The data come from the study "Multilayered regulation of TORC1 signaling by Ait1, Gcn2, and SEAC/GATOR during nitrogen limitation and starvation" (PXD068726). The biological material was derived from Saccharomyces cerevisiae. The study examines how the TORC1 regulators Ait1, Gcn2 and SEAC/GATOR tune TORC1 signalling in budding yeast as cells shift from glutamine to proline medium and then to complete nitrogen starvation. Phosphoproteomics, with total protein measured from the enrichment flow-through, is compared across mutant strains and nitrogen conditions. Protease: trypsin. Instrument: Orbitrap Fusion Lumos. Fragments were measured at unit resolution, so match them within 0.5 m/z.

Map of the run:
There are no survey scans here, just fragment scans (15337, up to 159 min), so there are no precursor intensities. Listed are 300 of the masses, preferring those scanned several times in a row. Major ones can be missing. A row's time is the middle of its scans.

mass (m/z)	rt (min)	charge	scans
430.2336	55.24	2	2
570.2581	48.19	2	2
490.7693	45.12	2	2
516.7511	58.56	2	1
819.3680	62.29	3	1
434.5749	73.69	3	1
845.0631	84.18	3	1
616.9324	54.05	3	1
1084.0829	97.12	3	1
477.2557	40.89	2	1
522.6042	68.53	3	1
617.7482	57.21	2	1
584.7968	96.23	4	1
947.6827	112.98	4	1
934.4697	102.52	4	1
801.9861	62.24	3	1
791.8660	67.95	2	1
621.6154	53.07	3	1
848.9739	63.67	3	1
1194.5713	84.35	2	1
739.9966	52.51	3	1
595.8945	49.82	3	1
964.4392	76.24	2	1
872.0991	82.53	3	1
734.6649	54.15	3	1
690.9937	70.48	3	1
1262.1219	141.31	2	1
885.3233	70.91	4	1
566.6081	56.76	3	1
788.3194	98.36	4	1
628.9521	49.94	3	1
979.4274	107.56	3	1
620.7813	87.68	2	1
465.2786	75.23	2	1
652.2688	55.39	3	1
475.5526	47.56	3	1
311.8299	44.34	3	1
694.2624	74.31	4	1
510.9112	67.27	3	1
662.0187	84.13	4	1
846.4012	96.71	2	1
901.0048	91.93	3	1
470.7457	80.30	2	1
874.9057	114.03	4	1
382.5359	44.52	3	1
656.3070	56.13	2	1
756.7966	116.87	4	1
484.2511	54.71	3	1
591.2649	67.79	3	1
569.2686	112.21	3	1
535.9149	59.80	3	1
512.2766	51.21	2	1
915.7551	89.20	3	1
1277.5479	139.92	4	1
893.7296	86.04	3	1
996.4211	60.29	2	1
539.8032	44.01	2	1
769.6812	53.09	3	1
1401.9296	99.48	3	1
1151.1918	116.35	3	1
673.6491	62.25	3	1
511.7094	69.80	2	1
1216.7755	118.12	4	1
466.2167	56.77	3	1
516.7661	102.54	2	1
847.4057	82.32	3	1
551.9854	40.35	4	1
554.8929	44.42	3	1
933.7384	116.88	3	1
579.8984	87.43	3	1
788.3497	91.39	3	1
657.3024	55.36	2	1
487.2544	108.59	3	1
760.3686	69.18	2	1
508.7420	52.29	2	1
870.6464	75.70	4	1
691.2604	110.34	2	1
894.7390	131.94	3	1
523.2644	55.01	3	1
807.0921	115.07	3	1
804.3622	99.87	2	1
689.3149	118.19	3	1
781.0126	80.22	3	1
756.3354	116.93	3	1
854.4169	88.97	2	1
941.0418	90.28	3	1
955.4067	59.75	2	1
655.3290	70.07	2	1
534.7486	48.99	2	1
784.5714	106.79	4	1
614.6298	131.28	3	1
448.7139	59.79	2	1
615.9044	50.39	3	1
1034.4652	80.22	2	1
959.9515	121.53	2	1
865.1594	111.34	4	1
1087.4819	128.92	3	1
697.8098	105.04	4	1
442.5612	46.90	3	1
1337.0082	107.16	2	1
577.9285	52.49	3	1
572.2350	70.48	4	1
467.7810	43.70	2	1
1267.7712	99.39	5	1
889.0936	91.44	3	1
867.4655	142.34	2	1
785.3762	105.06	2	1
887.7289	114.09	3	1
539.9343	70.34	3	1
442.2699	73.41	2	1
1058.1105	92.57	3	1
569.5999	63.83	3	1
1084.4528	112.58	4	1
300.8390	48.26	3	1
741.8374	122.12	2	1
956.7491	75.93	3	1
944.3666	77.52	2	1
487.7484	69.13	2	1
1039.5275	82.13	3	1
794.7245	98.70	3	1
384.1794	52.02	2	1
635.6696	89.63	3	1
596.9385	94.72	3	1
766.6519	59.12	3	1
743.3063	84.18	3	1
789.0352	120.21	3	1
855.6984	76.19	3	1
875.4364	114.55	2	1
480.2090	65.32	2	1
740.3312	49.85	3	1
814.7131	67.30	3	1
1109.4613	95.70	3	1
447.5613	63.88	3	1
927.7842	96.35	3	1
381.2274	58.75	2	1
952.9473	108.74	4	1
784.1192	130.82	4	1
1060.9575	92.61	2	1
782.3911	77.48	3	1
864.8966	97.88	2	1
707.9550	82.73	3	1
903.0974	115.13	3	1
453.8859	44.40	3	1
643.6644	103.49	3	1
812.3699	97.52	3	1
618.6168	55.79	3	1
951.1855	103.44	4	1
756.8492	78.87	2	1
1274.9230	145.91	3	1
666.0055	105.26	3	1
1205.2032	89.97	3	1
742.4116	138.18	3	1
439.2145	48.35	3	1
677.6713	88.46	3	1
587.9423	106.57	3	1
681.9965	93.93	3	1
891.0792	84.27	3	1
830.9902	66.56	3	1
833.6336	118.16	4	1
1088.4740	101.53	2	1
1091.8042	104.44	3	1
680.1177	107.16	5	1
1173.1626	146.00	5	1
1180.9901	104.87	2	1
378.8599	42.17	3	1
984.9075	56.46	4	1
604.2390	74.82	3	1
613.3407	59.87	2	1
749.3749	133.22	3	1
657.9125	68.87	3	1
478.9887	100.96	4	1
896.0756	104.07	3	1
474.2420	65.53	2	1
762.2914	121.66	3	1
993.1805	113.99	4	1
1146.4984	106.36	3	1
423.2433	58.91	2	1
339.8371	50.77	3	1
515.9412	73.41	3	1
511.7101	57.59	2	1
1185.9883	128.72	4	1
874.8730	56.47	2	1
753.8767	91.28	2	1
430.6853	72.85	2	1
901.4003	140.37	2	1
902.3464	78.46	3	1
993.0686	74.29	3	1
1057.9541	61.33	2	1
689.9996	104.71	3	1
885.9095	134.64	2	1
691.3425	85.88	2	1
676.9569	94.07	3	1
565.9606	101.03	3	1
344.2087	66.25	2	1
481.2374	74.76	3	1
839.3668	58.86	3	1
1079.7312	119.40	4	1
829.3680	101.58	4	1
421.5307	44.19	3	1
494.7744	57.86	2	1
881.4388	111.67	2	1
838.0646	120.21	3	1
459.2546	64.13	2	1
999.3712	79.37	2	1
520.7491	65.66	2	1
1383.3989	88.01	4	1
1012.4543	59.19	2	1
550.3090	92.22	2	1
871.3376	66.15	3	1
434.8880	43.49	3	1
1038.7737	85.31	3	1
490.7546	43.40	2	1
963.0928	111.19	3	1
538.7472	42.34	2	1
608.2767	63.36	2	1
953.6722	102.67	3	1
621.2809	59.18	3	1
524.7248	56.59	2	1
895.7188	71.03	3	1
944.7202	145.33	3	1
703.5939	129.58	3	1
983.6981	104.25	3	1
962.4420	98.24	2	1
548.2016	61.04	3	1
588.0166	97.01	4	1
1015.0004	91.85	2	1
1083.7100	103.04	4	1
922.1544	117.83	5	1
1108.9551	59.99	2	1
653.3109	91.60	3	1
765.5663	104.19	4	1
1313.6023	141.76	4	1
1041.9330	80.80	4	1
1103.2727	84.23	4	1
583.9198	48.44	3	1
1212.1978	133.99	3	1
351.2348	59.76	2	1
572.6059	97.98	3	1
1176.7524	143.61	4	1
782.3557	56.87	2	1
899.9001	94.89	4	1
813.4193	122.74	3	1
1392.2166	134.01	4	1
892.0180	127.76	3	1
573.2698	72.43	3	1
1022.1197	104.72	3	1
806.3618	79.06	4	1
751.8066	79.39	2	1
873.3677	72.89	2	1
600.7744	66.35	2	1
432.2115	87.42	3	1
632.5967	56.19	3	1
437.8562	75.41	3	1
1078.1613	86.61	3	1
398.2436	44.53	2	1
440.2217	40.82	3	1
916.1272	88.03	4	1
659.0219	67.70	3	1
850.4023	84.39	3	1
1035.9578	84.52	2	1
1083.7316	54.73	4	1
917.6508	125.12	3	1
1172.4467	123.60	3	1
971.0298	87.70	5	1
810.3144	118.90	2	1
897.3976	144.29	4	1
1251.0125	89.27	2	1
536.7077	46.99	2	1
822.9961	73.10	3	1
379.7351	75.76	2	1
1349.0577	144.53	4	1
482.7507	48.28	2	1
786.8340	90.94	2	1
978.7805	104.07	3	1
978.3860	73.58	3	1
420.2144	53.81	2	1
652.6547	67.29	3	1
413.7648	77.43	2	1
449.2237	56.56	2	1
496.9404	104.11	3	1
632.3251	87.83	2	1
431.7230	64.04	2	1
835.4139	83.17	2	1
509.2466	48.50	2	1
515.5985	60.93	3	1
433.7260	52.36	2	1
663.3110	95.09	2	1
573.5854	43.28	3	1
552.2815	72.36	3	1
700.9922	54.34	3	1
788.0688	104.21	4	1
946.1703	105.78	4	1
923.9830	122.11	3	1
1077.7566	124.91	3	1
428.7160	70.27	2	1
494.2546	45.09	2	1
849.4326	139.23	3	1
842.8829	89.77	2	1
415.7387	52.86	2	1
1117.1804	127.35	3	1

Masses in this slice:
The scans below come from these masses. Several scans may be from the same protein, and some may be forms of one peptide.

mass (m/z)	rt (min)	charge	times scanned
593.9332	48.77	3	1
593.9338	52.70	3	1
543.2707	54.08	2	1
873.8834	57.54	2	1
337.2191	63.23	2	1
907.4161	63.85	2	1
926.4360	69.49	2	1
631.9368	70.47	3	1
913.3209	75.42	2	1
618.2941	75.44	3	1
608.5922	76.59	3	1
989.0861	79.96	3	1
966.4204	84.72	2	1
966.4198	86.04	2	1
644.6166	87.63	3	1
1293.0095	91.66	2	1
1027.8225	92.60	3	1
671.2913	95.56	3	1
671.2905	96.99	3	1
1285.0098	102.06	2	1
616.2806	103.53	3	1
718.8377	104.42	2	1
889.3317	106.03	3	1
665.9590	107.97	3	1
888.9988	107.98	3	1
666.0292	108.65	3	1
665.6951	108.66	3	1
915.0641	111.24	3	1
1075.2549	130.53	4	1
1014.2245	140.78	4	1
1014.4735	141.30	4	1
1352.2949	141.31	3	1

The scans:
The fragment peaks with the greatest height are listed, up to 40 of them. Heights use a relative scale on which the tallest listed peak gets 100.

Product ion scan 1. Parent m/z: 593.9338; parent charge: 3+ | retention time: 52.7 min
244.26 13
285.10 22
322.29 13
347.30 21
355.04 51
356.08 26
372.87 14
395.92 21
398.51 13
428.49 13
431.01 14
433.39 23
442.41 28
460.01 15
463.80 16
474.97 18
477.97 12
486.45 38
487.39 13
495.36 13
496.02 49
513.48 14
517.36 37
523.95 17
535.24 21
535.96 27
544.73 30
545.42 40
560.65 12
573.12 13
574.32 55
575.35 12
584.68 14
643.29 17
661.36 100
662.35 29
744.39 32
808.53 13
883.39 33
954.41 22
Peak annotations:
347.30	y3+ +ATR
517.36	y5+ +GL
574.32	y6+ +G
661.36	y7+ +S
808.53	y8+ +M[+15.9949]
244.26	b2+ +RS
486.45	b10++
954.41	b10-H2O+
575.35	y6+ isotope
662.35	y7+ isotope
Hits:
* RSSS[+79.9663]TGTGSAM[+15.9949]SGGLATR	20%
* RSS[+79.9663]STGTGSAM[+15.9949]SGGLATR	15%
* RS[+79.9663]SSTGTGSAM[+15.9949]SGGLATR	15%
* RSSSTGT[+79.9663]GSAM[+15.9949]SGGLATR	15%
Localization is not certain.
From: Protein BIM1 (BIM1, P40013), if the peptide is right

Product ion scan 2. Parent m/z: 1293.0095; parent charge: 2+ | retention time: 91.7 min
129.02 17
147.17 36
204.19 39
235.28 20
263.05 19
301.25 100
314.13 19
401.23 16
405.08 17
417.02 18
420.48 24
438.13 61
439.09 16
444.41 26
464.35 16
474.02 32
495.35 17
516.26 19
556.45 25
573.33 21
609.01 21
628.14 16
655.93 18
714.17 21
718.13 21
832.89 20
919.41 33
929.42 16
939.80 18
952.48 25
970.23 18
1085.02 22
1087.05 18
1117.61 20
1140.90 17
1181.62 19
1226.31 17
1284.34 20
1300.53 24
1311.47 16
Peak annotations:
147.17	y1+ +K
204.19	y2+ +G
301.25	y3+ +P
438.13	y4+ +H
919.41	y9+
1181.62	y11+ +M[+15.9949]D
655.93	y12++ +E
718.13	b7-NH3+
1284.34	prec-H2O++
439.09	y4+ isotope
Hits:
* DSSNSEDS[+79.9663]EDEEM[+15.9949]DGPTLLHPGK	30%
* DSS[+79.9663]NSEDSEDEEM[+15.9949]DGPTLLHPGK	20%
* DS[+79.9663]SNSEDSEDEEM[+15.9949]DGPTLLHPGK	20%
* DSSNS[+79.9663]EDSEDEEM[+15.9949]DGPTLLHPGK	15%
Localization is not certain.
From: IML2-like protein YKR018C (YKR018C, P36114) (or a close relative)

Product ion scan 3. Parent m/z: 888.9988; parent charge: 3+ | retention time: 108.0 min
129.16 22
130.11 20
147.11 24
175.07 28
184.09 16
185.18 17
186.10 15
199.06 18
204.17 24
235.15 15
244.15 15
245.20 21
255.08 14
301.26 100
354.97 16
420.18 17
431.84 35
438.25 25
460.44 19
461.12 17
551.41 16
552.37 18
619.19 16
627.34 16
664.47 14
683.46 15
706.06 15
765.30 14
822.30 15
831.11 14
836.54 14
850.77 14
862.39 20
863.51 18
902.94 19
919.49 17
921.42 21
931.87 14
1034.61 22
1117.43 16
Peak annotations:
147.11	y1+ +K
204.17	y2+ +G
301.26	y3+ +P
438.25	y4+ +H
551.41	y5+ +L
664.47	y6+ +L
862.39	y8+ +PT
919.49	y9+ +G
460.44	y9++
1034.61	y10+ +D
850.77	y22+++
129.16	y1-H2O+
255.08	a2+
431.84	y8++ or y12-H2O+++
Hits:
* DS[+79.9663]S[+79.9663]NSEDSEDEEM[+15.9949]DGPTLLHPGK	25%
* DSSNS[+79.9663]EDS[+79.9663]EDEEM[+15.9949]DGPTLLHPGK	20%
* DS[+79.9663]SNSEDS[+79.9663]EDEEM[+15.9949]DGPTLLHPGK	15%
* DSS[+79.9663]NSEDS[+79.9663]EDEEM[+15.9949]DGPTLLHPGK	15%
Localization is not certain.
From: IML2-like protein YKR018C (YKR018C, P36114) (or a close relative), if the peptide is right

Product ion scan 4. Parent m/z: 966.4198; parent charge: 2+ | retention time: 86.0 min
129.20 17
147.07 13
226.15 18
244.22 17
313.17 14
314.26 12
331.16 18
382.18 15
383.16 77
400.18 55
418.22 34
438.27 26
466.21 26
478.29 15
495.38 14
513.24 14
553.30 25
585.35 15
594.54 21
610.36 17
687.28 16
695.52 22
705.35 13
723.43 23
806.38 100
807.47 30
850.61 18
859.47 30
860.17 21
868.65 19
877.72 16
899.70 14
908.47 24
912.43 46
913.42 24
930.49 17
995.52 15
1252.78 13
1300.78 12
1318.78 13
Peak annotations:
147.07	y1+ +K
466.21	b5+
553.30	b6+ +S
610.36	b7+ +G
723.43	b8+ +L
129.20	y1-H2O+
244.22	y2-H2O+
331.16	y3-H3PO4+
418.22	y4-H3PO4+
930.49	y9-H3PO4+
806.38	b9-H3PO4+
1318.78	b14-H3PO4+
438.27	a5+
695.52	a8+
705.35	y7-H3PO4+ or b8-H2O+
807.47	b9-H3PO4+ isotope
Hits:
* IGGTHSGLT[+79.9663]PQSSISS[+79.9663]DK	35%
* IGGTHSGLT[+79.9663]PQSSIS[+79.9663]SDK	30%
* IGGTHSGLT[+79.9663]PQSS[+79.9663]ISSDK	10%
* IGGTHSGLT[+79.9663]PQS[+79.9663]SISSDK	5%
Localization is not certain.
From: Uncharacterized protein YMR196W (YMR196W, Q04336)

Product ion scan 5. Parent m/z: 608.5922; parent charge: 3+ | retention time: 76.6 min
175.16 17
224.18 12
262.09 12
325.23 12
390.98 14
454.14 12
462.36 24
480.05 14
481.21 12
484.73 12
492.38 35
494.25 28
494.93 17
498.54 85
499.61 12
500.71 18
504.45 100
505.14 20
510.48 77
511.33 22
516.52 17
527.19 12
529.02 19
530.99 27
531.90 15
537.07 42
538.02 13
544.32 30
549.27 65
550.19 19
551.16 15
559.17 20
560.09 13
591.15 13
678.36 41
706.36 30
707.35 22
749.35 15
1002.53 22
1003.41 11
Peak annotations:
175.16	y1+ +R
262.09	y2+ +S
462.36	y4+ +SI
549.27	y5+ +S
678.36	y6+ +E
749.35	y7+ +A
492.38	b4+
706.36	b6+ +DV
550.19	y5+ isotope
Hits:
* RDGYDVS[+79.9663]SDAESSISR	55%
* RDGYDVSS[+79.9663]DAESSISR	40%
Localization is not certain.
From: Glycerol 3-phosphate/dihydroxyacetone phosphate dual substrate-specific sn-1 acyltransferase (GPT2, A7A027)

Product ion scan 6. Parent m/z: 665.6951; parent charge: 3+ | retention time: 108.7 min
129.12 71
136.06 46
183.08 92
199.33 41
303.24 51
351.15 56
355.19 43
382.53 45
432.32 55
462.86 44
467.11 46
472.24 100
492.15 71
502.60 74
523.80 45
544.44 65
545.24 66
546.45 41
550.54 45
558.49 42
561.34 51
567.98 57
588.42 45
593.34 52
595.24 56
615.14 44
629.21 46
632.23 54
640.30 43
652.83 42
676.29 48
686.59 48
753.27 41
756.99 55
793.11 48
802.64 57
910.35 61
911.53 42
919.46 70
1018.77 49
Peak annotations:
561.34	y5+
802.64	y7+ +IQ
199.33	b3++ +KTS[+79.9663]
910.35	b8+
753.27	b14++
129.12	y1-H2O+
911.53	b8+ isotope
Hits:
* KTS[+79.9663]VTQGQLVAIQAELTK	40%
* KTSVT[+79.9663]QGQLVAIQAELTK	30%
* KT[+79.9663]SVTQGQLVAIQAELTK	20%
Localization is not certain.
From: Protein BIM1 (BIM1, P40013)

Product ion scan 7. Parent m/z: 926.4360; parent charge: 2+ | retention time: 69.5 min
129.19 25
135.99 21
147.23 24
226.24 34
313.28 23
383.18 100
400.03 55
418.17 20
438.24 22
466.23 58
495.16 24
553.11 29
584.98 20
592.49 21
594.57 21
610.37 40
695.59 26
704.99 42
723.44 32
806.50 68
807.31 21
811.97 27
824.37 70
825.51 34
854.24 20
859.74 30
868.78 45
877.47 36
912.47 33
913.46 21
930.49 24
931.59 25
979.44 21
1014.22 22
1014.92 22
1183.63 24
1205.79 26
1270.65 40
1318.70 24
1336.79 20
Peak annotations:
147.23	y1+ +K
931.59	y8+
466.23	b5+
553.11	b6+ +S
610.37	b7+ +G
723.44	b8+ +L
824.37	b9+ +T
1336.79	b14+
129.19	y1-H2O+
418.17	y4-H3PO4+
930.49	y9-H3PO4+
592.49	b7-H2O+
806.50	b9-H2O+
1205.79	b13-H2O+
1318.70	b14-H2O+
438.24	a5+
695.59	a8+
877.47	prec-H3PO4++
807.31	b9-H2O+ isotope
825.51	b9+ isotope
Hits:
* IGGTHSGLTPQSSISS[+79.9663]DK	45%
* IGGTHSGLTPQSSIS[+79.9663]SDK	30%
* IGGTHSGLTPQSS[+79.9663]ISSDK	10%
* IGGTHSGLTPQS[+79.9663]SISSDK	5%
Localization is not certain.
From: Uncharacterized protein YMR196W (YMR196W, Q04336)

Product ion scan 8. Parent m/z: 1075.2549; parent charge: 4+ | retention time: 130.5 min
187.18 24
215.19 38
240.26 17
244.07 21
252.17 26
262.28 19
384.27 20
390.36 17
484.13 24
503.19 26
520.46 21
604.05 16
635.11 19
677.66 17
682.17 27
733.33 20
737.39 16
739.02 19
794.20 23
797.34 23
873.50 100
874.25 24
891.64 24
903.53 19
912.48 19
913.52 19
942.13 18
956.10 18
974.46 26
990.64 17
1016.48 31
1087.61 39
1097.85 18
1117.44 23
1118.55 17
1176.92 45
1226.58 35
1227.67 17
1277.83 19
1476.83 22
Peak annotations:
262.28	y2+ +DK
390.36	y3+ +K
873.50	y7+
974.46	y8+ +T
1087.61	y9+ +L
1476.83	y12+ +PYE
739.02	y12++
1226.58	y22++
215.19	b2+ +IT
1016.48	b10-H2O+
187.18	a2+
Hits:
* ITSGSEDKEST[+79.9663]PATFITGGDAFNSVDIPYELTPEEQKDK with an M+1 precursor	20%
* ITSGS[+79.9663]EDKESTPATFITGGDAFNSVDIPYELTPEEQKDK with an M+1 precursor	15%
* ITSGSEDKES[+79.9663]TPATFITGGDAFNSVDIPYELTPEEQKDK with an M+1 precursor	15%
* ITSGSEDKESTPAT[+79.9663]FITGGDAFNSVDIPYELTPEEQKDK with an M+1 precursor	10%
Localization is not certain.
From: IML2-like protein YKR018C (YKR018C, P36114) (or a close relative), if the peptide is right

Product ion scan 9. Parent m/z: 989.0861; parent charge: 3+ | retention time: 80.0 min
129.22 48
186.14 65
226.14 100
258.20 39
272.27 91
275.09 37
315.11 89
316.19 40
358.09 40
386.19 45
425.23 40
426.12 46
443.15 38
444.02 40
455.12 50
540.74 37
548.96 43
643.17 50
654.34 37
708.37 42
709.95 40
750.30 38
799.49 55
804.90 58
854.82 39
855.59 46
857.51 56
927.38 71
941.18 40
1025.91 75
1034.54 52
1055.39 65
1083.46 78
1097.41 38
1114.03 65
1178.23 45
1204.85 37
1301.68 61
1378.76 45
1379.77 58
Peak annotations:
275.09	y3+ +GAK
1301.68	y11+
1083.46	y19++
186.14	b2+ +AN
315.11	b3+ +E
443.15	b4+ +Q
1379.77	b13+
129.22	y1-H2O+
425.23	b4-H2O+
654.34	b7-H2O+
Hits:
* ANEQASAQPTDEHTSPDIS[+79.9663]IEDC[+57.0215]NGAK	40%
* ANEQASAQPTDEHTS[+79.9663]PDISIEDC[+57.0215]NGAK	35%
* ANEQASAQPTDEHT[+79.9663]SPDISIEDC[+57.0215]NGAK	10%
Localization is not certain.
From: Chaotic nuclear migration protein 67 (CNM67, P53865)

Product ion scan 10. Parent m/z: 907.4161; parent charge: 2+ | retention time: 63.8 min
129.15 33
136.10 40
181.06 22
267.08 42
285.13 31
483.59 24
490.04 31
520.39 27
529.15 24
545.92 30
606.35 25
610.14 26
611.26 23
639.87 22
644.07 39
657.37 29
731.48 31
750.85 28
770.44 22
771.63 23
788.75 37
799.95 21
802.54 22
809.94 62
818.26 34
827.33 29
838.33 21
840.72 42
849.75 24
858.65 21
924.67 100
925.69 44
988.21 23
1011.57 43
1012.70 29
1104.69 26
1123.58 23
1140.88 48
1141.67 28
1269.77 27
Peak annotations:
657.37	y5+
770.44	y6+ +L
827.33	y7+ +G
924.67	y8+ +P
1011.57	y9+ +S
1140.88	y10+ +E
799.95	y13++ +S[+79.9663]YQ
545.92	b4+
129.15	y1-H2O+
1123.58	y10-NH3+
750.85	y13-H3PO4++
285.13	b3-H3PO4+
529.15	b4-NH3+ or y4+
858.65	prec-H3PO4++
136.10	imm Y
925.69	y8+ isotope
1012.70	y9+ isotope
Hits:
* NTS[+79.9663]YQESPGLQERPK	75%
* NTSY[+79.9663]QESPGLQERPK	15%
* NT[+79.9663]SYQESPGLQERPK	5%
Localization is not certain.
From: Chaotic nuclear migration protein 67 (CNM67, P53865)

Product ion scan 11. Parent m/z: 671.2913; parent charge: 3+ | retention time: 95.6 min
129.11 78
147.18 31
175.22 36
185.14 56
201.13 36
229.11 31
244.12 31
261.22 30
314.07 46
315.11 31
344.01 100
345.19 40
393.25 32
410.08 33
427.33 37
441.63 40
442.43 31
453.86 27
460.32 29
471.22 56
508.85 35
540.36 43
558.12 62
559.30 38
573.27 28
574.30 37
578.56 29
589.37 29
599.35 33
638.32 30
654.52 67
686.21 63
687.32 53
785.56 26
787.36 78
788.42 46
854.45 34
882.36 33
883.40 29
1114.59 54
Peak annotations:
147.18	y1+ +K
261.22	y2+ +N
471.22	y4+ +PL
638.32	y5+ +S[+79.9663]
882.36	y7+ +PM[+15.9949]
787.36	b7+
129.11	y1-H2O+
540.36	y5-H3PO4+
788.42	b7+ isotope
Hits:
* AKDEDIDPMDPM[+15.9949]S[+79.9663]PLNK	80%
* AKDEDIDPM[+15.9949]DPMS[+79.9663]PLNK	15%
Localization is not certain.
From: Uncharacterized protein YMR196W (YMR196W, Q04336)

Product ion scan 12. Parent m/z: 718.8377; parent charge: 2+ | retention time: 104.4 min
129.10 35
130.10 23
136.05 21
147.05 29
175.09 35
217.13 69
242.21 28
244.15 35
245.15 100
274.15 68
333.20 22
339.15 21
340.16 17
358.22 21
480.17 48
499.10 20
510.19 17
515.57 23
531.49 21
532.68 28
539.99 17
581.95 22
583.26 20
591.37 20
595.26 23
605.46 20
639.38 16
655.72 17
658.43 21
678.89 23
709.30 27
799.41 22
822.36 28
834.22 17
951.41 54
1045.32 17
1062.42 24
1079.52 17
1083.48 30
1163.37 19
Peak annotations:
147.05	y1+ +K
333.20	y3+ +GE
480.17	y4+ +F
595.26	y5+ +D
709.30	y6+ +N
822.36	y7+ +L
951.41	y8+ +E
1079.52	y9+ +Q
245.15	b2+ +DE
358.22	b3+ +L
129.10	y1-H2O+
1062.42	y9-NH3+
217.13	a2+
Hits:
* DELQELNDFGEK	99%
From: D-arabinose dehydrogenase [NAD(P)+] heavy chain (ARA1, P38115)

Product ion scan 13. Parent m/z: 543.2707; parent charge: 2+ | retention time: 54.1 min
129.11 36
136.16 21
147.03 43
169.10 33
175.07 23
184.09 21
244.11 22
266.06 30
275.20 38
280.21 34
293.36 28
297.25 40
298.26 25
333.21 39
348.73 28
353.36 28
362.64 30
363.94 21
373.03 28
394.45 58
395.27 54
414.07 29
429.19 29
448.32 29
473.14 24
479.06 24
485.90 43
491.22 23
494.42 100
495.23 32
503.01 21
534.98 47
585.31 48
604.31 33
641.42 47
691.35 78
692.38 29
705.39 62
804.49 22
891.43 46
Peak annotations:
147.03	y1+ +K
275.20	y2+ +K
491.22	y4+ +TD
604.31	y5+ +L
691.35	y6+ +S
804.49	y7+ +L
129.11	y1-H2O+
473.14	y4-H2O+
184.09	b2-H3PO4+
297.25	b3-H3PO4+
494.42	prec-H3PO4++
692.38	y6+ isotope
Hits:
* S[+79.9663]NLSLTDKK	99%
From: Maintenance of telomere capping protein 1 (MTC1, P47018)

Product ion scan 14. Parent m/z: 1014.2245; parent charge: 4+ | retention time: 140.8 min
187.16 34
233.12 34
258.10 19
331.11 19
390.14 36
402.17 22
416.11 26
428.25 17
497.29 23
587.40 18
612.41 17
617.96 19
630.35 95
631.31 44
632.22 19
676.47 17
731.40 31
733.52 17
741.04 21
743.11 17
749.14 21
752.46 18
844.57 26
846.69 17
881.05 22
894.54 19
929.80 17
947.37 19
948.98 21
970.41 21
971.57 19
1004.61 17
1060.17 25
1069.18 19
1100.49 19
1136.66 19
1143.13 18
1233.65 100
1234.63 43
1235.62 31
Peak annotations:
630.35	y5+
731.40	y6+ +T
844.57	y7+ +L
1136.66	y9+ +YE
1233.65	y10+ +P
947.37	b9+
743.11	b14++
612.41	y5-H2O+
428.25	b5-H2O+
187.16	a2+
631.31	y5+ isotope
1234.63	y10+ isotope
Hits:
* ITSGSEDKEST[+79.9663]PATFITGGDAFNSVDIPYELTPEEQK	20%
* ITS[+79.9663]GSEDKESTPATFITGGDAFNSVDIPYELTPEEQK	5%
* ITSGSEDKES[+79.9663]TPATFITGGDAFNSVDIPYELTPEEQK	5%
* ITSGS[+79.9663]EDKESTPATFITGGDAFNSVDIPYELTPEEQK	5%
Localization is not certain.
From: IML2-like protein YKR018C (YKR018C, P36114) (or a close relative), if the peptide is right

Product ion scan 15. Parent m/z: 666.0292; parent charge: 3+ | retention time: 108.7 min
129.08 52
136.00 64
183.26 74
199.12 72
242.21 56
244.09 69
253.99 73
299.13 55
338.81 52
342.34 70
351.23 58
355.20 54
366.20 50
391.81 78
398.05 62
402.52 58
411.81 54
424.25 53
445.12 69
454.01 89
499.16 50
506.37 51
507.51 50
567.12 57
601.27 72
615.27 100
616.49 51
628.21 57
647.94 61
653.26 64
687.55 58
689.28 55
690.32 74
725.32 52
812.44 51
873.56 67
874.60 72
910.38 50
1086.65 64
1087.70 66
Peak annotations:
689.28	y6+
873.56	y8+ +AI
199.12	b3++ +KTS[+79.9663]
725.32	b6+ +VTQ
391.81	b7++ +G
910.38	b8+ +Q
874.60	b16++
129.08	y1-H2O+
812.44	b8-H3PO4+
299.13	b3-H3PO4+ or b5++
Hits:
* KTS[+79.9663]VTQGQLVAIQAELTK with an M+1 precursor	35%
* KT[+79.9663]SVTQGQLVAIQAELTK with an M+1 precursor	20%
* KTSVT[+79.9663]QGQLVAIQAELTK with an M+1 precursor	10%
Localization is not certain.
From: Protein BIM1 (BIM1, P40013), if the peptide is right

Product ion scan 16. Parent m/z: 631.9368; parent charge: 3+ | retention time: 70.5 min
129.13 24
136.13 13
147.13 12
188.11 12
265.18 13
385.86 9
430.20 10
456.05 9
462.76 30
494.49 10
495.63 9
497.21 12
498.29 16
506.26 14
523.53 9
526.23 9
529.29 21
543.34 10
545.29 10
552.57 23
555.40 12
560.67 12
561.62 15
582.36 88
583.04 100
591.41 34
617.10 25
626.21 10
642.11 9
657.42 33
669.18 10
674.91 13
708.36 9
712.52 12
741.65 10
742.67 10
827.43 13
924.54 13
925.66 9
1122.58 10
Peak annotations:
147.13	y1+ +K
529.29	y4+ +ERP
265.18	y4++
657.42	y5+ +Q
385.86	y6++ +L
827.43	y7+ +G
924.54	y8+ +P
462.76	y8++
674.91	y11++ +QES[+79.9663]
129.13	y1-H2O+
1122.58	y10-H3PO4+
136.13	imm Y
925.66	y8+ isotope
Hits:
* NT[+79.9663]SYQES[+79.9663]PGLQERPK	65%
* NTS[+79.9663]YQES[+79.9663]PGLQERPK	30%
Localization is not certain.
From: Chaotic nuclear migration protein 67 (CNM67, P53865)

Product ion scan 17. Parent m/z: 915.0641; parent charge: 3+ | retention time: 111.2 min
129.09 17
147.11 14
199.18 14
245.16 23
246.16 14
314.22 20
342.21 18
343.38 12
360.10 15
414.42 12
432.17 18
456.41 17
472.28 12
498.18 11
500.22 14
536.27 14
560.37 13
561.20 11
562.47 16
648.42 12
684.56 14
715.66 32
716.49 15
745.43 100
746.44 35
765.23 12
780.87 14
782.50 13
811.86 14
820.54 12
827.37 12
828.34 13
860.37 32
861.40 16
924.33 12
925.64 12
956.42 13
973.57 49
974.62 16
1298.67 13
Peak annotations:
147.11	y1+ +K
246.16	y2+ +V
432.17	y3+ +W
648.42	y5+ +SE
745.43	y6+ +P
860.37	y7+ +D
973.57	y8+ +I
765.23	b12++
827.37	b7-H3PO4+
414.42	b7-H3PO4++
536.27	b9-H3PO4++
715.66	b12-H3PO4++
129.09	y1-H2O+ or b2++
956.42	b8-H3PO4+ or y8-NH3+
746.44	y6+ isotope
861.40	y7+ isotope
974.62	y8+ isotope
Hits:
* KQKES[+79.9663]EDEDEDDEIIDPSEWVK	99%
From: Maintenance of telomere capping protein 1 (MTC1, P47018)

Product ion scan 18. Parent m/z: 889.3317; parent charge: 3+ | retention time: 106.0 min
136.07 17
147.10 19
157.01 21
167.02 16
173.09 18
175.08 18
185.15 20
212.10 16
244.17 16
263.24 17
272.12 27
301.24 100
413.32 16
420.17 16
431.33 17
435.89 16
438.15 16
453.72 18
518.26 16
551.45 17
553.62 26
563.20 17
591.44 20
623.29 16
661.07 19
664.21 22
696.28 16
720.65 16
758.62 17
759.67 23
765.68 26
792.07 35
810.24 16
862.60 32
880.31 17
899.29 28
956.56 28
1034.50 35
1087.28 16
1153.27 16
Peak annotations:
147.10	y1+ +K
301.24	y3+ +PG
438.15	y4+ +H
551.45	y5+ +L
765.68	y7+ +TL
862.60	y8+ +P
1034.50	y10+ +DG
591.44	y11++ +M[+15.9949]
720.65	y13++ +EE
185.15	b2-H2O+
272.12	b3-H2O+
175.08	a2+
Hits:
* DSSNS[+79.9663]EDS[+79.9663]EDEEM[+15.9949]DGPTLLHPGK with an M+1 precursor	20%
* DS[+79.9663]SNSEDS[+79.9663]EDEEM[+15.9949]DGPTLLHPGK with an M+1 precursor	15%
* DSS[+79.9663]NSEDS[+79.9663]EDEEM[+15.9949]DGPTLLHPGK with an M+1 precursor	15%
* DS[+79.9663]SNS[+79.9663]EDSEDEEM[+15.9949]DGPTLLHPGK with an M+1 precursor	15%
Localization is not certain.
From: IML2-like protein YKR018C (YKR018C, P36114) (or a close relative), if the peptide is right

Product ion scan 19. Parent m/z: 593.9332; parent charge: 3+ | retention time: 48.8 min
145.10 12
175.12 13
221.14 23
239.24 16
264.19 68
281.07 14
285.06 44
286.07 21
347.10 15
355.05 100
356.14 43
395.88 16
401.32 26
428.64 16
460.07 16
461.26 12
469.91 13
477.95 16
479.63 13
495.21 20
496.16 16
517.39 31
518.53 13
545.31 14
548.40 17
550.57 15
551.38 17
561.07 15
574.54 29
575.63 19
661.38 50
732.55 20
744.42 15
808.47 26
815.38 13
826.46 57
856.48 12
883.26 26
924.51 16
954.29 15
Peak annotations:
175.12	y1+ +R
517.39	y5+
574.54	y6+ +G
661.38	y7+ +S
808.47	y8+ +M[+15.9949]
477.95	b10-H2O++
551.38	b11-H2O++
518.53	y5+ isotope
Hits:
* RSSS[+79.9663]TGTGSAM[+15.9949]SGGLATR	20%
* RSS[+79.9663]STGTGSAM[+15.9949]SGGLATR	15%
* RS[+79.9663]SSTGTGSAM[+15.9949]SGGLATR	15%
* RSSSTGT[+79.9663]GSAM[+15.9949]SGGLATR	15%
Localization is not certain.
From: Protein BIM1 (BIM1, P40013), if the peptide is right

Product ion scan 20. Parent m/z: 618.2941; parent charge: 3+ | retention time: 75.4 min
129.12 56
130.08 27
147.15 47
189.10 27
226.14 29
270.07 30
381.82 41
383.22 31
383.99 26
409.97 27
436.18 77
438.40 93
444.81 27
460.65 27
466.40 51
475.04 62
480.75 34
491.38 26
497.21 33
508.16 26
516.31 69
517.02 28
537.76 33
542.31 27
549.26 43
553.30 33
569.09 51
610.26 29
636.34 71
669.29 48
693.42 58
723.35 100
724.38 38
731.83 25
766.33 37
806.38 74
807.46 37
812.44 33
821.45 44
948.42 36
Peak annotations:
147.15	y1+ +K
436.18	y4+ +SSD
549.26	y5+ +I
636.34	y6+ +S
948.42	y9+ +PQS
475.04	y9++
542.31	y15+++
553.30	b6+
610.26	b7+ +G
129.12	y1-H2O+
806.38	b9-H3PO4+
516.31	b11-H3PO4++ or y10-H3PO4++
723.35	y7+ or b8+
807.46	b9-H3PO4+ isotope
Hits:
* IGGTHSGLT[+79.9663]PQSSISSDK with an M+1 precursor	95%
From: Uncharacterized protein YMR196W (YMR196W, Q04336)

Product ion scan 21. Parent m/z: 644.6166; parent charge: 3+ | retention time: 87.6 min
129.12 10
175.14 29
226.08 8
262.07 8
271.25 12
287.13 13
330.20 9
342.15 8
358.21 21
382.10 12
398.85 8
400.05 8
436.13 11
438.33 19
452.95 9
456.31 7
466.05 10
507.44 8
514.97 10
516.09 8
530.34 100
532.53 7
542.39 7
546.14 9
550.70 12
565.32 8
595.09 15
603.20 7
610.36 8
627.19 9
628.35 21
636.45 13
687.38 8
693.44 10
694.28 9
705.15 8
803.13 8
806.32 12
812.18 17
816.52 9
Peak annotations:
262.07	y2+ +DK
175.14	y3++ +S
436.13	y4+ +S
636.45	y6+ +SI
803.13	y7+ +S[+79.9663]
514.97	y9++ +PQ
610.36	b7+
452.95	b9++ +LT[+79.9663]
565.32	b11++ +PQ
129.12	y1-H2O+
806.32	b9-H3PO4+
Hits:
* IGGTHSGLT[+79.9663]PQS[+79.9663]SISSDK	30%
* IGGTHS[+79.9663]GLTPQS[+79.9663]SISSDK	10%
* IGGTHSGLT[+79.9663]PQSS[+79.9663]ISSDK	10%
* IGGT[+79.9663]HSGLTPQS[+79.9663]SISSDK	5%
Localization is not certain.
From: Uncharacterized protein YMR196W (YMR196W, Q04336), if the peptide is right

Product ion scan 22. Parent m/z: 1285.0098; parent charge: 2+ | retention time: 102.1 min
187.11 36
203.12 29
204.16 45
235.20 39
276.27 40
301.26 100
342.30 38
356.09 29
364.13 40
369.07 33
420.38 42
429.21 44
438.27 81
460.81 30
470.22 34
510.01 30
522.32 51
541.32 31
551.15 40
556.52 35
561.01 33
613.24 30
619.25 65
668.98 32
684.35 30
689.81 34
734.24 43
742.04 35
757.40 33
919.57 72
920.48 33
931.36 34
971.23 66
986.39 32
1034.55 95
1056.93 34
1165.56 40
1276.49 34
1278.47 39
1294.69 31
Peak annotations:
204.16	y2+ +GK
301.26	y3+ +P
438.27	y4+ +H
919.57	y9+
1034.55	y10+ +D
1165.56	y11+ +M
1294.69	y12+ +E
203.12	b2+ +DS
920.48	y9+ isotope
Hits:
* DSS[+79.9663]NSEDSEDEEMDGPTLLHPGK	40%
* DSSNS[+79.9663]EDSEDEEMDGPTLLHPGK	25%
* DSSNSEDS[+79.9663]EDEEMDGPTLLHPGK	15%
* DS[+79.9663]SNSEDSEDEEMDGPTLLHPGK	10%
Localization is not certain.
From: IML2-like protein YKR018C (YKR018C, P36114) (or a close relative)

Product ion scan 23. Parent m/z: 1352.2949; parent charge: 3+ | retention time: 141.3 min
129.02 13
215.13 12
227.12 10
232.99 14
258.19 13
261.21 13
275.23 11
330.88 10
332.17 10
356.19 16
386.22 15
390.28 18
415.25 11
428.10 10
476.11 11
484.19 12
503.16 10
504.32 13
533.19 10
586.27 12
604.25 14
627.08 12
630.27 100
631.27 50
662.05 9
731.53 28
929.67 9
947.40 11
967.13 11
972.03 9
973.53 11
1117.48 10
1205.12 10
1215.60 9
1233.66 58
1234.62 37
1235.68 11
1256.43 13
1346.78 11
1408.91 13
Peak annotations:
275.23	y2+ +QK
533.19	y4+ +EE
630.27	y5+ +P
973.53	y8+ +ELT
1233.66	y10+ +PY
1346.78	y11+ +I
215.13	b2+ +IT
947.40	b9+
258.19	y2-NH3+
386.22	y3-H2O+
1117.48	b11-H3PO4+
731.53	y6+ or y12++
1215.60	b11+ or y10-H2O+
631.27	y5+ isotope
1234.62	y10+ isotope
Hits:
* ITSGSEDKEST[+79.9663]PATFITGGDAFNSVDIPYELTPEEQK with an M+1 precursor	25%
* ITSGSEDKESTPATFITGGDAFNS[+79.9663]VDIPYELTPEEQK with an M+1 precursor	25%
* ITSGSEDKESTPATFIT[+79.9663]GGDAFNSVDIPYELTPEEQK with an M+1 precursor	10%
* ITSGSEDKESTPAT[+79.9663]FITGGDAFNSVDIPYELTPEEQK with an M+1 precursor	10%
Localization is not certain.
From: IML2-like protein YKR018C (YKR018C, P36114) (or a close relative), if the peptide is right

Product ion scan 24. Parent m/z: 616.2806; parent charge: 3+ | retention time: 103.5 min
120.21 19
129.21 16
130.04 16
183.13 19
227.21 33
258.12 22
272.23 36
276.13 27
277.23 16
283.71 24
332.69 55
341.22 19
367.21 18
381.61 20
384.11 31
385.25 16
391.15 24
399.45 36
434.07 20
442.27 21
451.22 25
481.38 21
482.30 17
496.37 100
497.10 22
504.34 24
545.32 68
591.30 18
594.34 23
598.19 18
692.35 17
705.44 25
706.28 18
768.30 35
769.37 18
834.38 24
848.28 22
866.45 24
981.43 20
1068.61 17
Peak annotations:
276.13	y2+ +EK
391.15	y3+ +D
504.34	y4+ +I
591.30	y5+ +S
705.44	y6+ +N
834.38	y7+ +E
981.43	y8+ +F
1068.61	y9+ +S
692.35	b6+
866.45	b8+ +SS
434.07	b8++
130.04	y1-NH3+
258.12	y2-H2O+
384.11	b4-H3PO4+
594.34	b6-H3PO4+
341.22	b7-H3PO4++
768.30	b8-H3PO4+
120.21	imm F
769.37	b8-H3PO4+ isotope
Hits:
* KDGT[+79.9663]PISSFENSIDEK	95%
From: Regulator of Ty1 transposition protein 107 (RTT107, P38850)

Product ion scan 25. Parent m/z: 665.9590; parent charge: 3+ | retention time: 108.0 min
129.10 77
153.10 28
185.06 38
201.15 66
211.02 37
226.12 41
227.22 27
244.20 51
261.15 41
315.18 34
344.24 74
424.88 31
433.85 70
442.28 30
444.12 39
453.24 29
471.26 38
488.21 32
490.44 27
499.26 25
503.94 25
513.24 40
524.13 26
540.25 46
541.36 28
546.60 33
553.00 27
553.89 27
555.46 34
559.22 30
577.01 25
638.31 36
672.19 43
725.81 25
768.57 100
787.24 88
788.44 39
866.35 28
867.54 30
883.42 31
Peak annotations:
261.15	y2+ +NK
471.26	y4+ +PL
638.31	y5+ +S[+79.9663]
866.35	y7+ +PM
315.18	b3+ +AKD
444.12	b4+ +E
559.22	b5+ +D
672.19	b6+ +I
787.24	b7+ +D
129.10	y1-H2O+
453.24	y4-H2O+
540.25	y5-H3PO4+
499.26	b9-H2O++
433.85	y7++ or b8-H2O++
788.44	b7+ isotope
Hits:
* AKDEDIDPMDPMS[+79.9663]PLNK	99%
From: Uncharacterized protein YMR196W (YMR196W, Q04336)

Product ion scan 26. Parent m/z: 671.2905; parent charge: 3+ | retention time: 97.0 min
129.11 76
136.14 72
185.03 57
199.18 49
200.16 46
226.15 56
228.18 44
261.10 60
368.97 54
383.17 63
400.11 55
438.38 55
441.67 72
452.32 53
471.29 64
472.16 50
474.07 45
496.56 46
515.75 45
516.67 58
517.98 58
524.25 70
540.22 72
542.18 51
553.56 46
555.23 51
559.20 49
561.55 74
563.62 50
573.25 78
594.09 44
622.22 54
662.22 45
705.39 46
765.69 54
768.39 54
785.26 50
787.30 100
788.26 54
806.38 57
Against scan 25, this peptide measures about 15.99 Da heavier. Shared peaks include that scan's b5+, b7+, y2+ and y4+.
Peak annotations:
261.10	y2+ +NK
471.29	y4+ +PL
785.26	y13++
559.20	b5+
787.30	b7+ +ID
516.67	b9++ +PM[+15.9949]
622.22	b11++ +DP
129.11	y1-H2O+
768.39	y7-H3PO4+
788.26	b7+ isotope
Hits:
* AKDEDIDPM[+15.9949]DPMS[+79.9663]PLNK	75%
* AKDEDIDPMDPM[+15.9949]S[+79.9663]PLNK	20%
Localization is not certain.
From: Uncharacterized protein YMR196W (YMR196W, Q04336)

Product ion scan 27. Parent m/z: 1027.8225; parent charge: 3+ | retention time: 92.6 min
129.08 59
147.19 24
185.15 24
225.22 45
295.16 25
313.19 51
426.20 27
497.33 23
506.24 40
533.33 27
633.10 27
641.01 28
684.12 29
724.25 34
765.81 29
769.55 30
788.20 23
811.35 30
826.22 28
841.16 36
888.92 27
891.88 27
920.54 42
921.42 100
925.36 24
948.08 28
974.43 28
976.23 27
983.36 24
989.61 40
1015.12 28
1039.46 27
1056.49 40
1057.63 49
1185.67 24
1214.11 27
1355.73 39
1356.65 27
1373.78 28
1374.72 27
Peak annotations:
147.19	y1+ +K
506.24	y4+ +EET
920.54	y8+
225.22	b2+ +HS
724.25	b6+
811.35	b7+ +S
1056.49	b10+ +SSA
129.08	y1-H2O+
989.61	y9-H3PO4+
1373.78	y13-H3PO4+
1355.73	y25-H2O++
1039.46	b10-NH3+
Hits:
* HSQEQNSSSAKPSQIPTVSS[+79.9663]PLGFEETK with an M+1 precursor	65%
* HSQEQNSSSAKPSQIPTVS[+79.9663]SPLGFEETK with an M+1 precursor	15%
* HSQEQNSSSAKPSQIPT[+79.9663]VSSPLGFEETK with an M+1 precursor	5%
Localization is not certain.
From: Regulatory protein SIR4 (SIR4, P11978)

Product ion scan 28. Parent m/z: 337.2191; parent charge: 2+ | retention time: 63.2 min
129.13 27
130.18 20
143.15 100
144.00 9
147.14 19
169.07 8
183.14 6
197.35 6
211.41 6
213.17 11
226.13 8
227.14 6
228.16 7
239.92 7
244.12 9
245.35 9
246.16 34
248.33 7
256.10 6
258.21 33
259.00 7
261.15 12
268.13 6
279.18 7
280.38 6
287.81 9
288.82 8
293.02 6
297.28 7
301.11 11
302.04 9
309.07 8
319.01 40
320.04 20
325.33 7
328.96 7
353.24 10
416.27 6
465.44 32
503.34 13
Peak annotations:
147.14	y1+ +K
246.16	y2+ +V
416.27	y4+ +GL
503.34	y5+ +S
309.07	y6++ +I
258.21	b3+ +GIS
129.13	y1-H2O+
228.16	y2-H2O+
297.28	b4-H2O+
143.15	a2+
Hits:
* GISGLVK	85%
From: D-arabinose dehydrogenase [NAD(P)+] heavy chain (ARA1, P38115)

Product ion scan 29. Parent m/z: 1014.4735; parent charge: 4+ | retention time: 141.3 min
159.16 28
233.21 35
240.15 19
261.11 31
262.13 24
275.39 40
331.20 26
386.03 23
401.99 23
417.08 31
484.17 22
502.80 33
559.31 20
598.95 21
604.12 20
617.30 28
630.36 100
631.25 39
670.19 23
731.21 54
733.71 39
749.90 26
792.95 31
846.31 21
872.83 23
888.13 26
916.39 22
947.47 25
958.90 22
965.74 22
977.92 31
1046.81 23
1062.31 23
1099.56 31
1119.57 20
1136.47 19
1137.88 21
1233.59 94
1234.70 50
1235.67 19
Peak annotations:
275.39	y2+ +QK
630.36	y5+ +PEE
1136.47	y9+
1233.59	y10+ +P
617.30	y10++
947.47	b9+
872.83	b16++
1119.57	y9-NH3+
559.31	b11-H3PO4++
331.20	a4+
731.21	y6+ or y12++
631.25	y5+ isotope
1234.70	y10+ isotope
Hits:
* ITSGSEDKEST[+79.9663]PATFITGGDAFNSVDIPYELTPEEQK with an M+1 precursor	30%
* ITSGSEDKES[+79.9663]TPATFITGGDAFNSVDIPYELTPEEQK with an M+1 precursor	10%
Localization is not certain.
From: IML2-like protein YKR018C (YKR018C, P36114) (or a close relative), if the peptide is right

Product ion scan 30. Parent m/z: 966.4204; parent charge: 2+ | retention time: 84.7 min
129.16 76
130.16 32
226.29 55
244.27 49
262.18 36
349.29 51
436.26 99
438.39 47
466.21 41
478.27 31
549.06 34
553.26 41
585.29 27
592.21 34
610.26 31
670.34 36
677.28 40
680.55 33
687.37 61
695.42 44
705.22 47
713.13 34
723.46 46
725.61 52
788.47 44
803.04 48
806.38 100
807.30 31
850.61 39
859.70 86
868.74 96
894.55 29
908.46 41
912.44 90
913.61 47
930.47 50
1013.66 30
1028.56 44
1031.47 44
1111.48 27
Peak annotations:
262.18	y2+ +DK
349.29	y3+ +S
436.26	y4+ +S
1028.56	y9+
466.21	b5+
553.26	b6+ +S
610.26	b7+ +G
723.46	b8+ +L
129.16	y1-H2O+
930.47	y9-H3PO4+
806.38	b9-H3PO4+
1031.47	b11-H3PO4+
1111.48	y10-H3PO4+ or b11-H2O+
807.30	b9-H3PO4+ isotope
Hits:
* IGGTHSGLT[+79.9663]PQSS[+79.9663]ISSDK	60%
* IGGTHSGLT[+79.9663]PQS[+79.9663]SISSDK	35%
Localization is not certain.
From: Uncharacterized protein YMR196W (YMR196W, Q04336)

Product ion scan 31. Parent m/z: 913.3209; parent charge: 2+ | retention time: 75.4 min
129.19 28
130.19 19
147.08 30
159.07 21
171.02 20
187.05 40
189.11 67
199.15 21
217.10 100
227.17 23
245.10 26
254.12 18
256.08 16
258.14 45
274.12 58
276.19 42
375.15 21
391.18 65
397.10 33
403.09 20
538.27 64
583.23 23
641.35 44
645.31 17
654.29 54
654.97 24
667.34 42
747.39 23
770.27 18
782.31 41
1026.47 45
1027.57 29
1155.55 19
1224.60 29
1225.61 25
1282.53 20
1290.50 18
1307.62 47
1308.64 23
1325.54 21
Peak annotations:
147.08	y1+ +K
276.19	y2+ +E
391.18	y3+ +D
538.27	y4+ +F
667.34	y5+ +E
782.31	y6+ +D
1026.47	y8+ +DE
1155.55	y9+ +E
217.10	b2+ +SE
274.12	b3+ +G
403.09	b4+ +E
129.19	y1-H2O+
258.14	y2-H2O+
1224.60	y10-H3PO4+
1325.54	y11-H3PO4+
199.15	b2-H2O+
256.08	b3-H2O+
189.11	a2+
375.15	a4+
1027.57	y8+ isotope
1225.61	y10-H3PO4+ isotope
Hits:
* SEGETS[+79.9663]EDEDEFDEK	70%
* SEGET[+79.9663]SEDEDEFDEK	30%
Localization is not certain.
From: Glycerol 3-phosphate/dihydroxyacetone phosphate dual substrate-specific sn-1 acyltransferase (GPT2, A7A027)

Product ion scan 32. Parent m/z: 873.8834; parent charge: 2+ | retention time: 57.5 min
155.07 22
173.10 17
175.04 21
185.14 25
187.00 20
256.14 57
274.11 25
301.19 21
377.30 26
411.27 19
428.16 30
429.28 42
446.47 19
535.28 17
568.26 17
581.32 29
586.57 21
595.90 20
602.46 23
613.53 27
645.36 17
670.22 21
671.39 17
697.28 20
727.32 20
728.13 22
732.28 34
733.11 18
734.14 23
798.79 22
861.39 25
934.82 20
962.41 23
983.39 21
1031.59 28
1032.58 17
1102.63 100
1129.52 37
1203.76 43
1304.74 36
Peak annotations:
301.19	y3+ +GPK
429.28	y4+ +Q
645.36	y6+ +SE
732.28	y7+ +S
861.39	y8+ +E
962.41	y9+ +T
1129.52	y10+ +S[+79.9663]
175.04	b2+ +SS
274.11	b3+ +V
411.27	y4-H2O+
1031.59	y10-H3PO4+
1102.63	y11-H3PO4+
602.46	y12-H3PO4++
1304.74	y13-H3PO4+
256.14	b3-H2O+
428.16	b5-H2O+
733.11	y7+ isotope
1032.58	y10-H3PO4+ isotope
Hits:
* SSVATTAS[+79.9663]TESSEQGPK	80%
* SSVATT[+79.9663]ASTESSEQGPK	10%
* SSVATTAST[+79.9663]ESSEQGPK	5%
Localization is not certain.
From: Uncharacterized protein YMR196W (YMR196W, Q04336)

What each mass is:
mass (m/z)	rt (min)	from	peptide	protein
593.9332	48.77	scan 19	RSSS[+79.9663]TGTGSAM[+15.9949]SGGLATR (only a guess)	BIM1, if the peptide is right
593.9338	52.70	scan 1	RSSS[+79.9663]TGTGSAM[+15.9949]SGGLATR (only a guess)	BIM1, if the peptide is right
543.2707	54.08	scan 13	S[+79.9663]NLSLTDKK	MTC1
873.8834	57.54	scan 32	SSVATTAS[+79.9663]TESSEQGPK (site uncertain)	YMR196W
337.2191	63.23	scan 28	GISGLVK	ARA1
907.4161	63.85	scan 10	NTS[+79.9663]YQESPGLQERPK (site uncertain)	CNM67
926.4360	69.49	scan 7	IGGTHSGLTPQSSISS[+79.9663]DK (site uncertain)	YMR196W
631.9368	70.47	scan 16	NT[+79.9663]SYQES[+79.9663]PGLQERPK (site uncertain)	CNM67
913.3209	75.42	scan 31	SEGETS[+79.9663]EDEDEFDEK (site uncertain)	GPT2
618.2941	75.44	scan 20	IGGTHSGLT[+79.9663]PQSSISSDK with an M+1 precursor	YMR196W
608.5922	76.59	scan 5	RDGYDVS[+79.9663]SDAESSISR (site uncertain)	GPT2
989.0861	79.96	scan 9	ANEQASAQPTDEHTSPDIS[+79.9663]IEDC[+57.0215]NGAK (site uncertain)	CNM67
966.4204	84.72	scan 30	IGGTHSGLT[+79.9663]PQSS[+79.9663]ISSDK (site uncertain)	YMR196W
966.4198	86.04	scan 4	IGGTHSGLT[+79.9663]PQSSISS[+79.9663]DK (site uncertain)	YMR196W
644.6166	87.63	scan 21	IGGTHSGLT[+79.9663]PQS[+79.9663]SISSDK (only a guess)	YMR196W, if the peptide is right
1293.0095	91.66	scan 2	DSSNSEDS[+79.9663]EDEEM[+15.9949]DGPTLLHPGK (site uncertain)	YKR018C (or a close relative)
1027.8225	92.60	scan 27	HSQEQNSSSAKPSQIPTVSS[+79.9663]PLGFEETK with an M+1 precursor (site uncertain)	SIR4
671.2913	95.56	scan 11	AKDEDIDPMDPM[+15.9949]S[+79.9663]PLNK (site uncertain)	YMR196W
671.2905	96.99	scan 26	AKDEDIDPM[+15.9949]DPMS[+79.9663]PLNK (site uncertain)	YMR196W
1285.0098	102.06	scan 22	DSS[+79.9663]NSEDSEDEEMDGPTLLHPGK (site uncertain)	YKR018C (or a close relative)
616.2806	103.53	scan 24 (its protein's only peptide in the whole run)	KDGT[+79.9663]PISSFENSIDEK	RTT107 (rests on one peptide)
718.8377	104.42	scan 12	DELQELNDFGEK	ARA1
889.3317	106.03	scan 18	DSSNS[+79.9663]EDS[+79.9663]EDEEM[+15.9949]DGPTLLHPGK with an M+1 precursor (only a guess)	YKR018C (or a close relative), if the peptide is right
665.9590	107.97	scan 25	AKDEDIDPMDPMS[+79.9663]PLNK	YMR196W
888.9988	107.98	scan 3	DS[+79.9663]S[+79.9663]NSEDSEDEEM[+15.9949]DGPTLLHPGK (only a guess)	YKR018C (or a close relative), if the peptide is right
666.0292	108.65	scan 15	KTS[+79.9663]VTQGQLVAIQAELTK with an M+1 precursor (only a guess)	BIM1, if the peptide is right
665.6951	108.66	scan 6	KTS[+79.9663]VTQGQLVAIQAELTK (site uncertain)	BIM1
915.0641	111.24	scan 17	KQKES[+79.9663]EDEDEDDEIIDPSEWVK	MTC1
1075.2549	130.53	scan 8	ITSGSEDKEST[+79.9663]PATFITGGDAFNSVDIPYELTPEEQKDK with an M+1 precursor (only a guess)	YKR018C (or a close relative), if the peptide is right
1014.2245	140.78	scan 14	ITSGSEDKEST[+79.9663]PATFITGGDAFNSVDIPYELTPEEQK (only a guess)	YKR018C (or a close relative), if the peptide is right
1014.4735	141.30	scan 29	ITSGSEDKEST[+79.9663]PATFITGGDAFNSVDIPYELTPEEQK with an M+1 precursor (only a guess)	YKR018C (or a close relative), if the peptide is right
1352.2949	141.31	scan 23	ITSGSEDKEST[+79.9663]PATFITGGDAFNSVDIPYELTPEEQK with an M+1 precursor (only a guess)	YKR018C (or a close relative), if the peptide is right

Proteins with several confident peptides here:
- Scans 4, 7, 11, 20, 25, 26, 30 and 32: 3 peptides of Uncharacterized protein YMR196W (YMR196W, Q04336). These scans cover residues 956-972, 1005-1022 and 1069-1085 of its 1088 residues. Scan 21 may belong here too.
- Scans 5 and 31: 2 peptides of Glycerol 3-phosphate/dihydroxyacetone phosphate dual substrate-specific sn-1 acyltransferase (GPT2, A7A027). These scans cover residues 625-640 and 688-702 of its 743 residues.
- Scans 9, 10 and 16: 2 peptides of Chaotic nuclear migration protein 67 (CNM67, P53865). These scans cover residues 83-97 and 133-159 of its 581 residues.
- Scans 12 and 28: 2 peptides of D-arabinose dehydrogenase [NAD(P)+] heavy chain (ARA1, P38115). These scans cover residues 144-150 and 304-315 of its 344 residues.
- Scans 13 and 17: 2 peptides of Maintenance of telomere capping protein 1 (MTC1, P47018). These scans cover residues 72-80 and 432-453 of its 478 residues.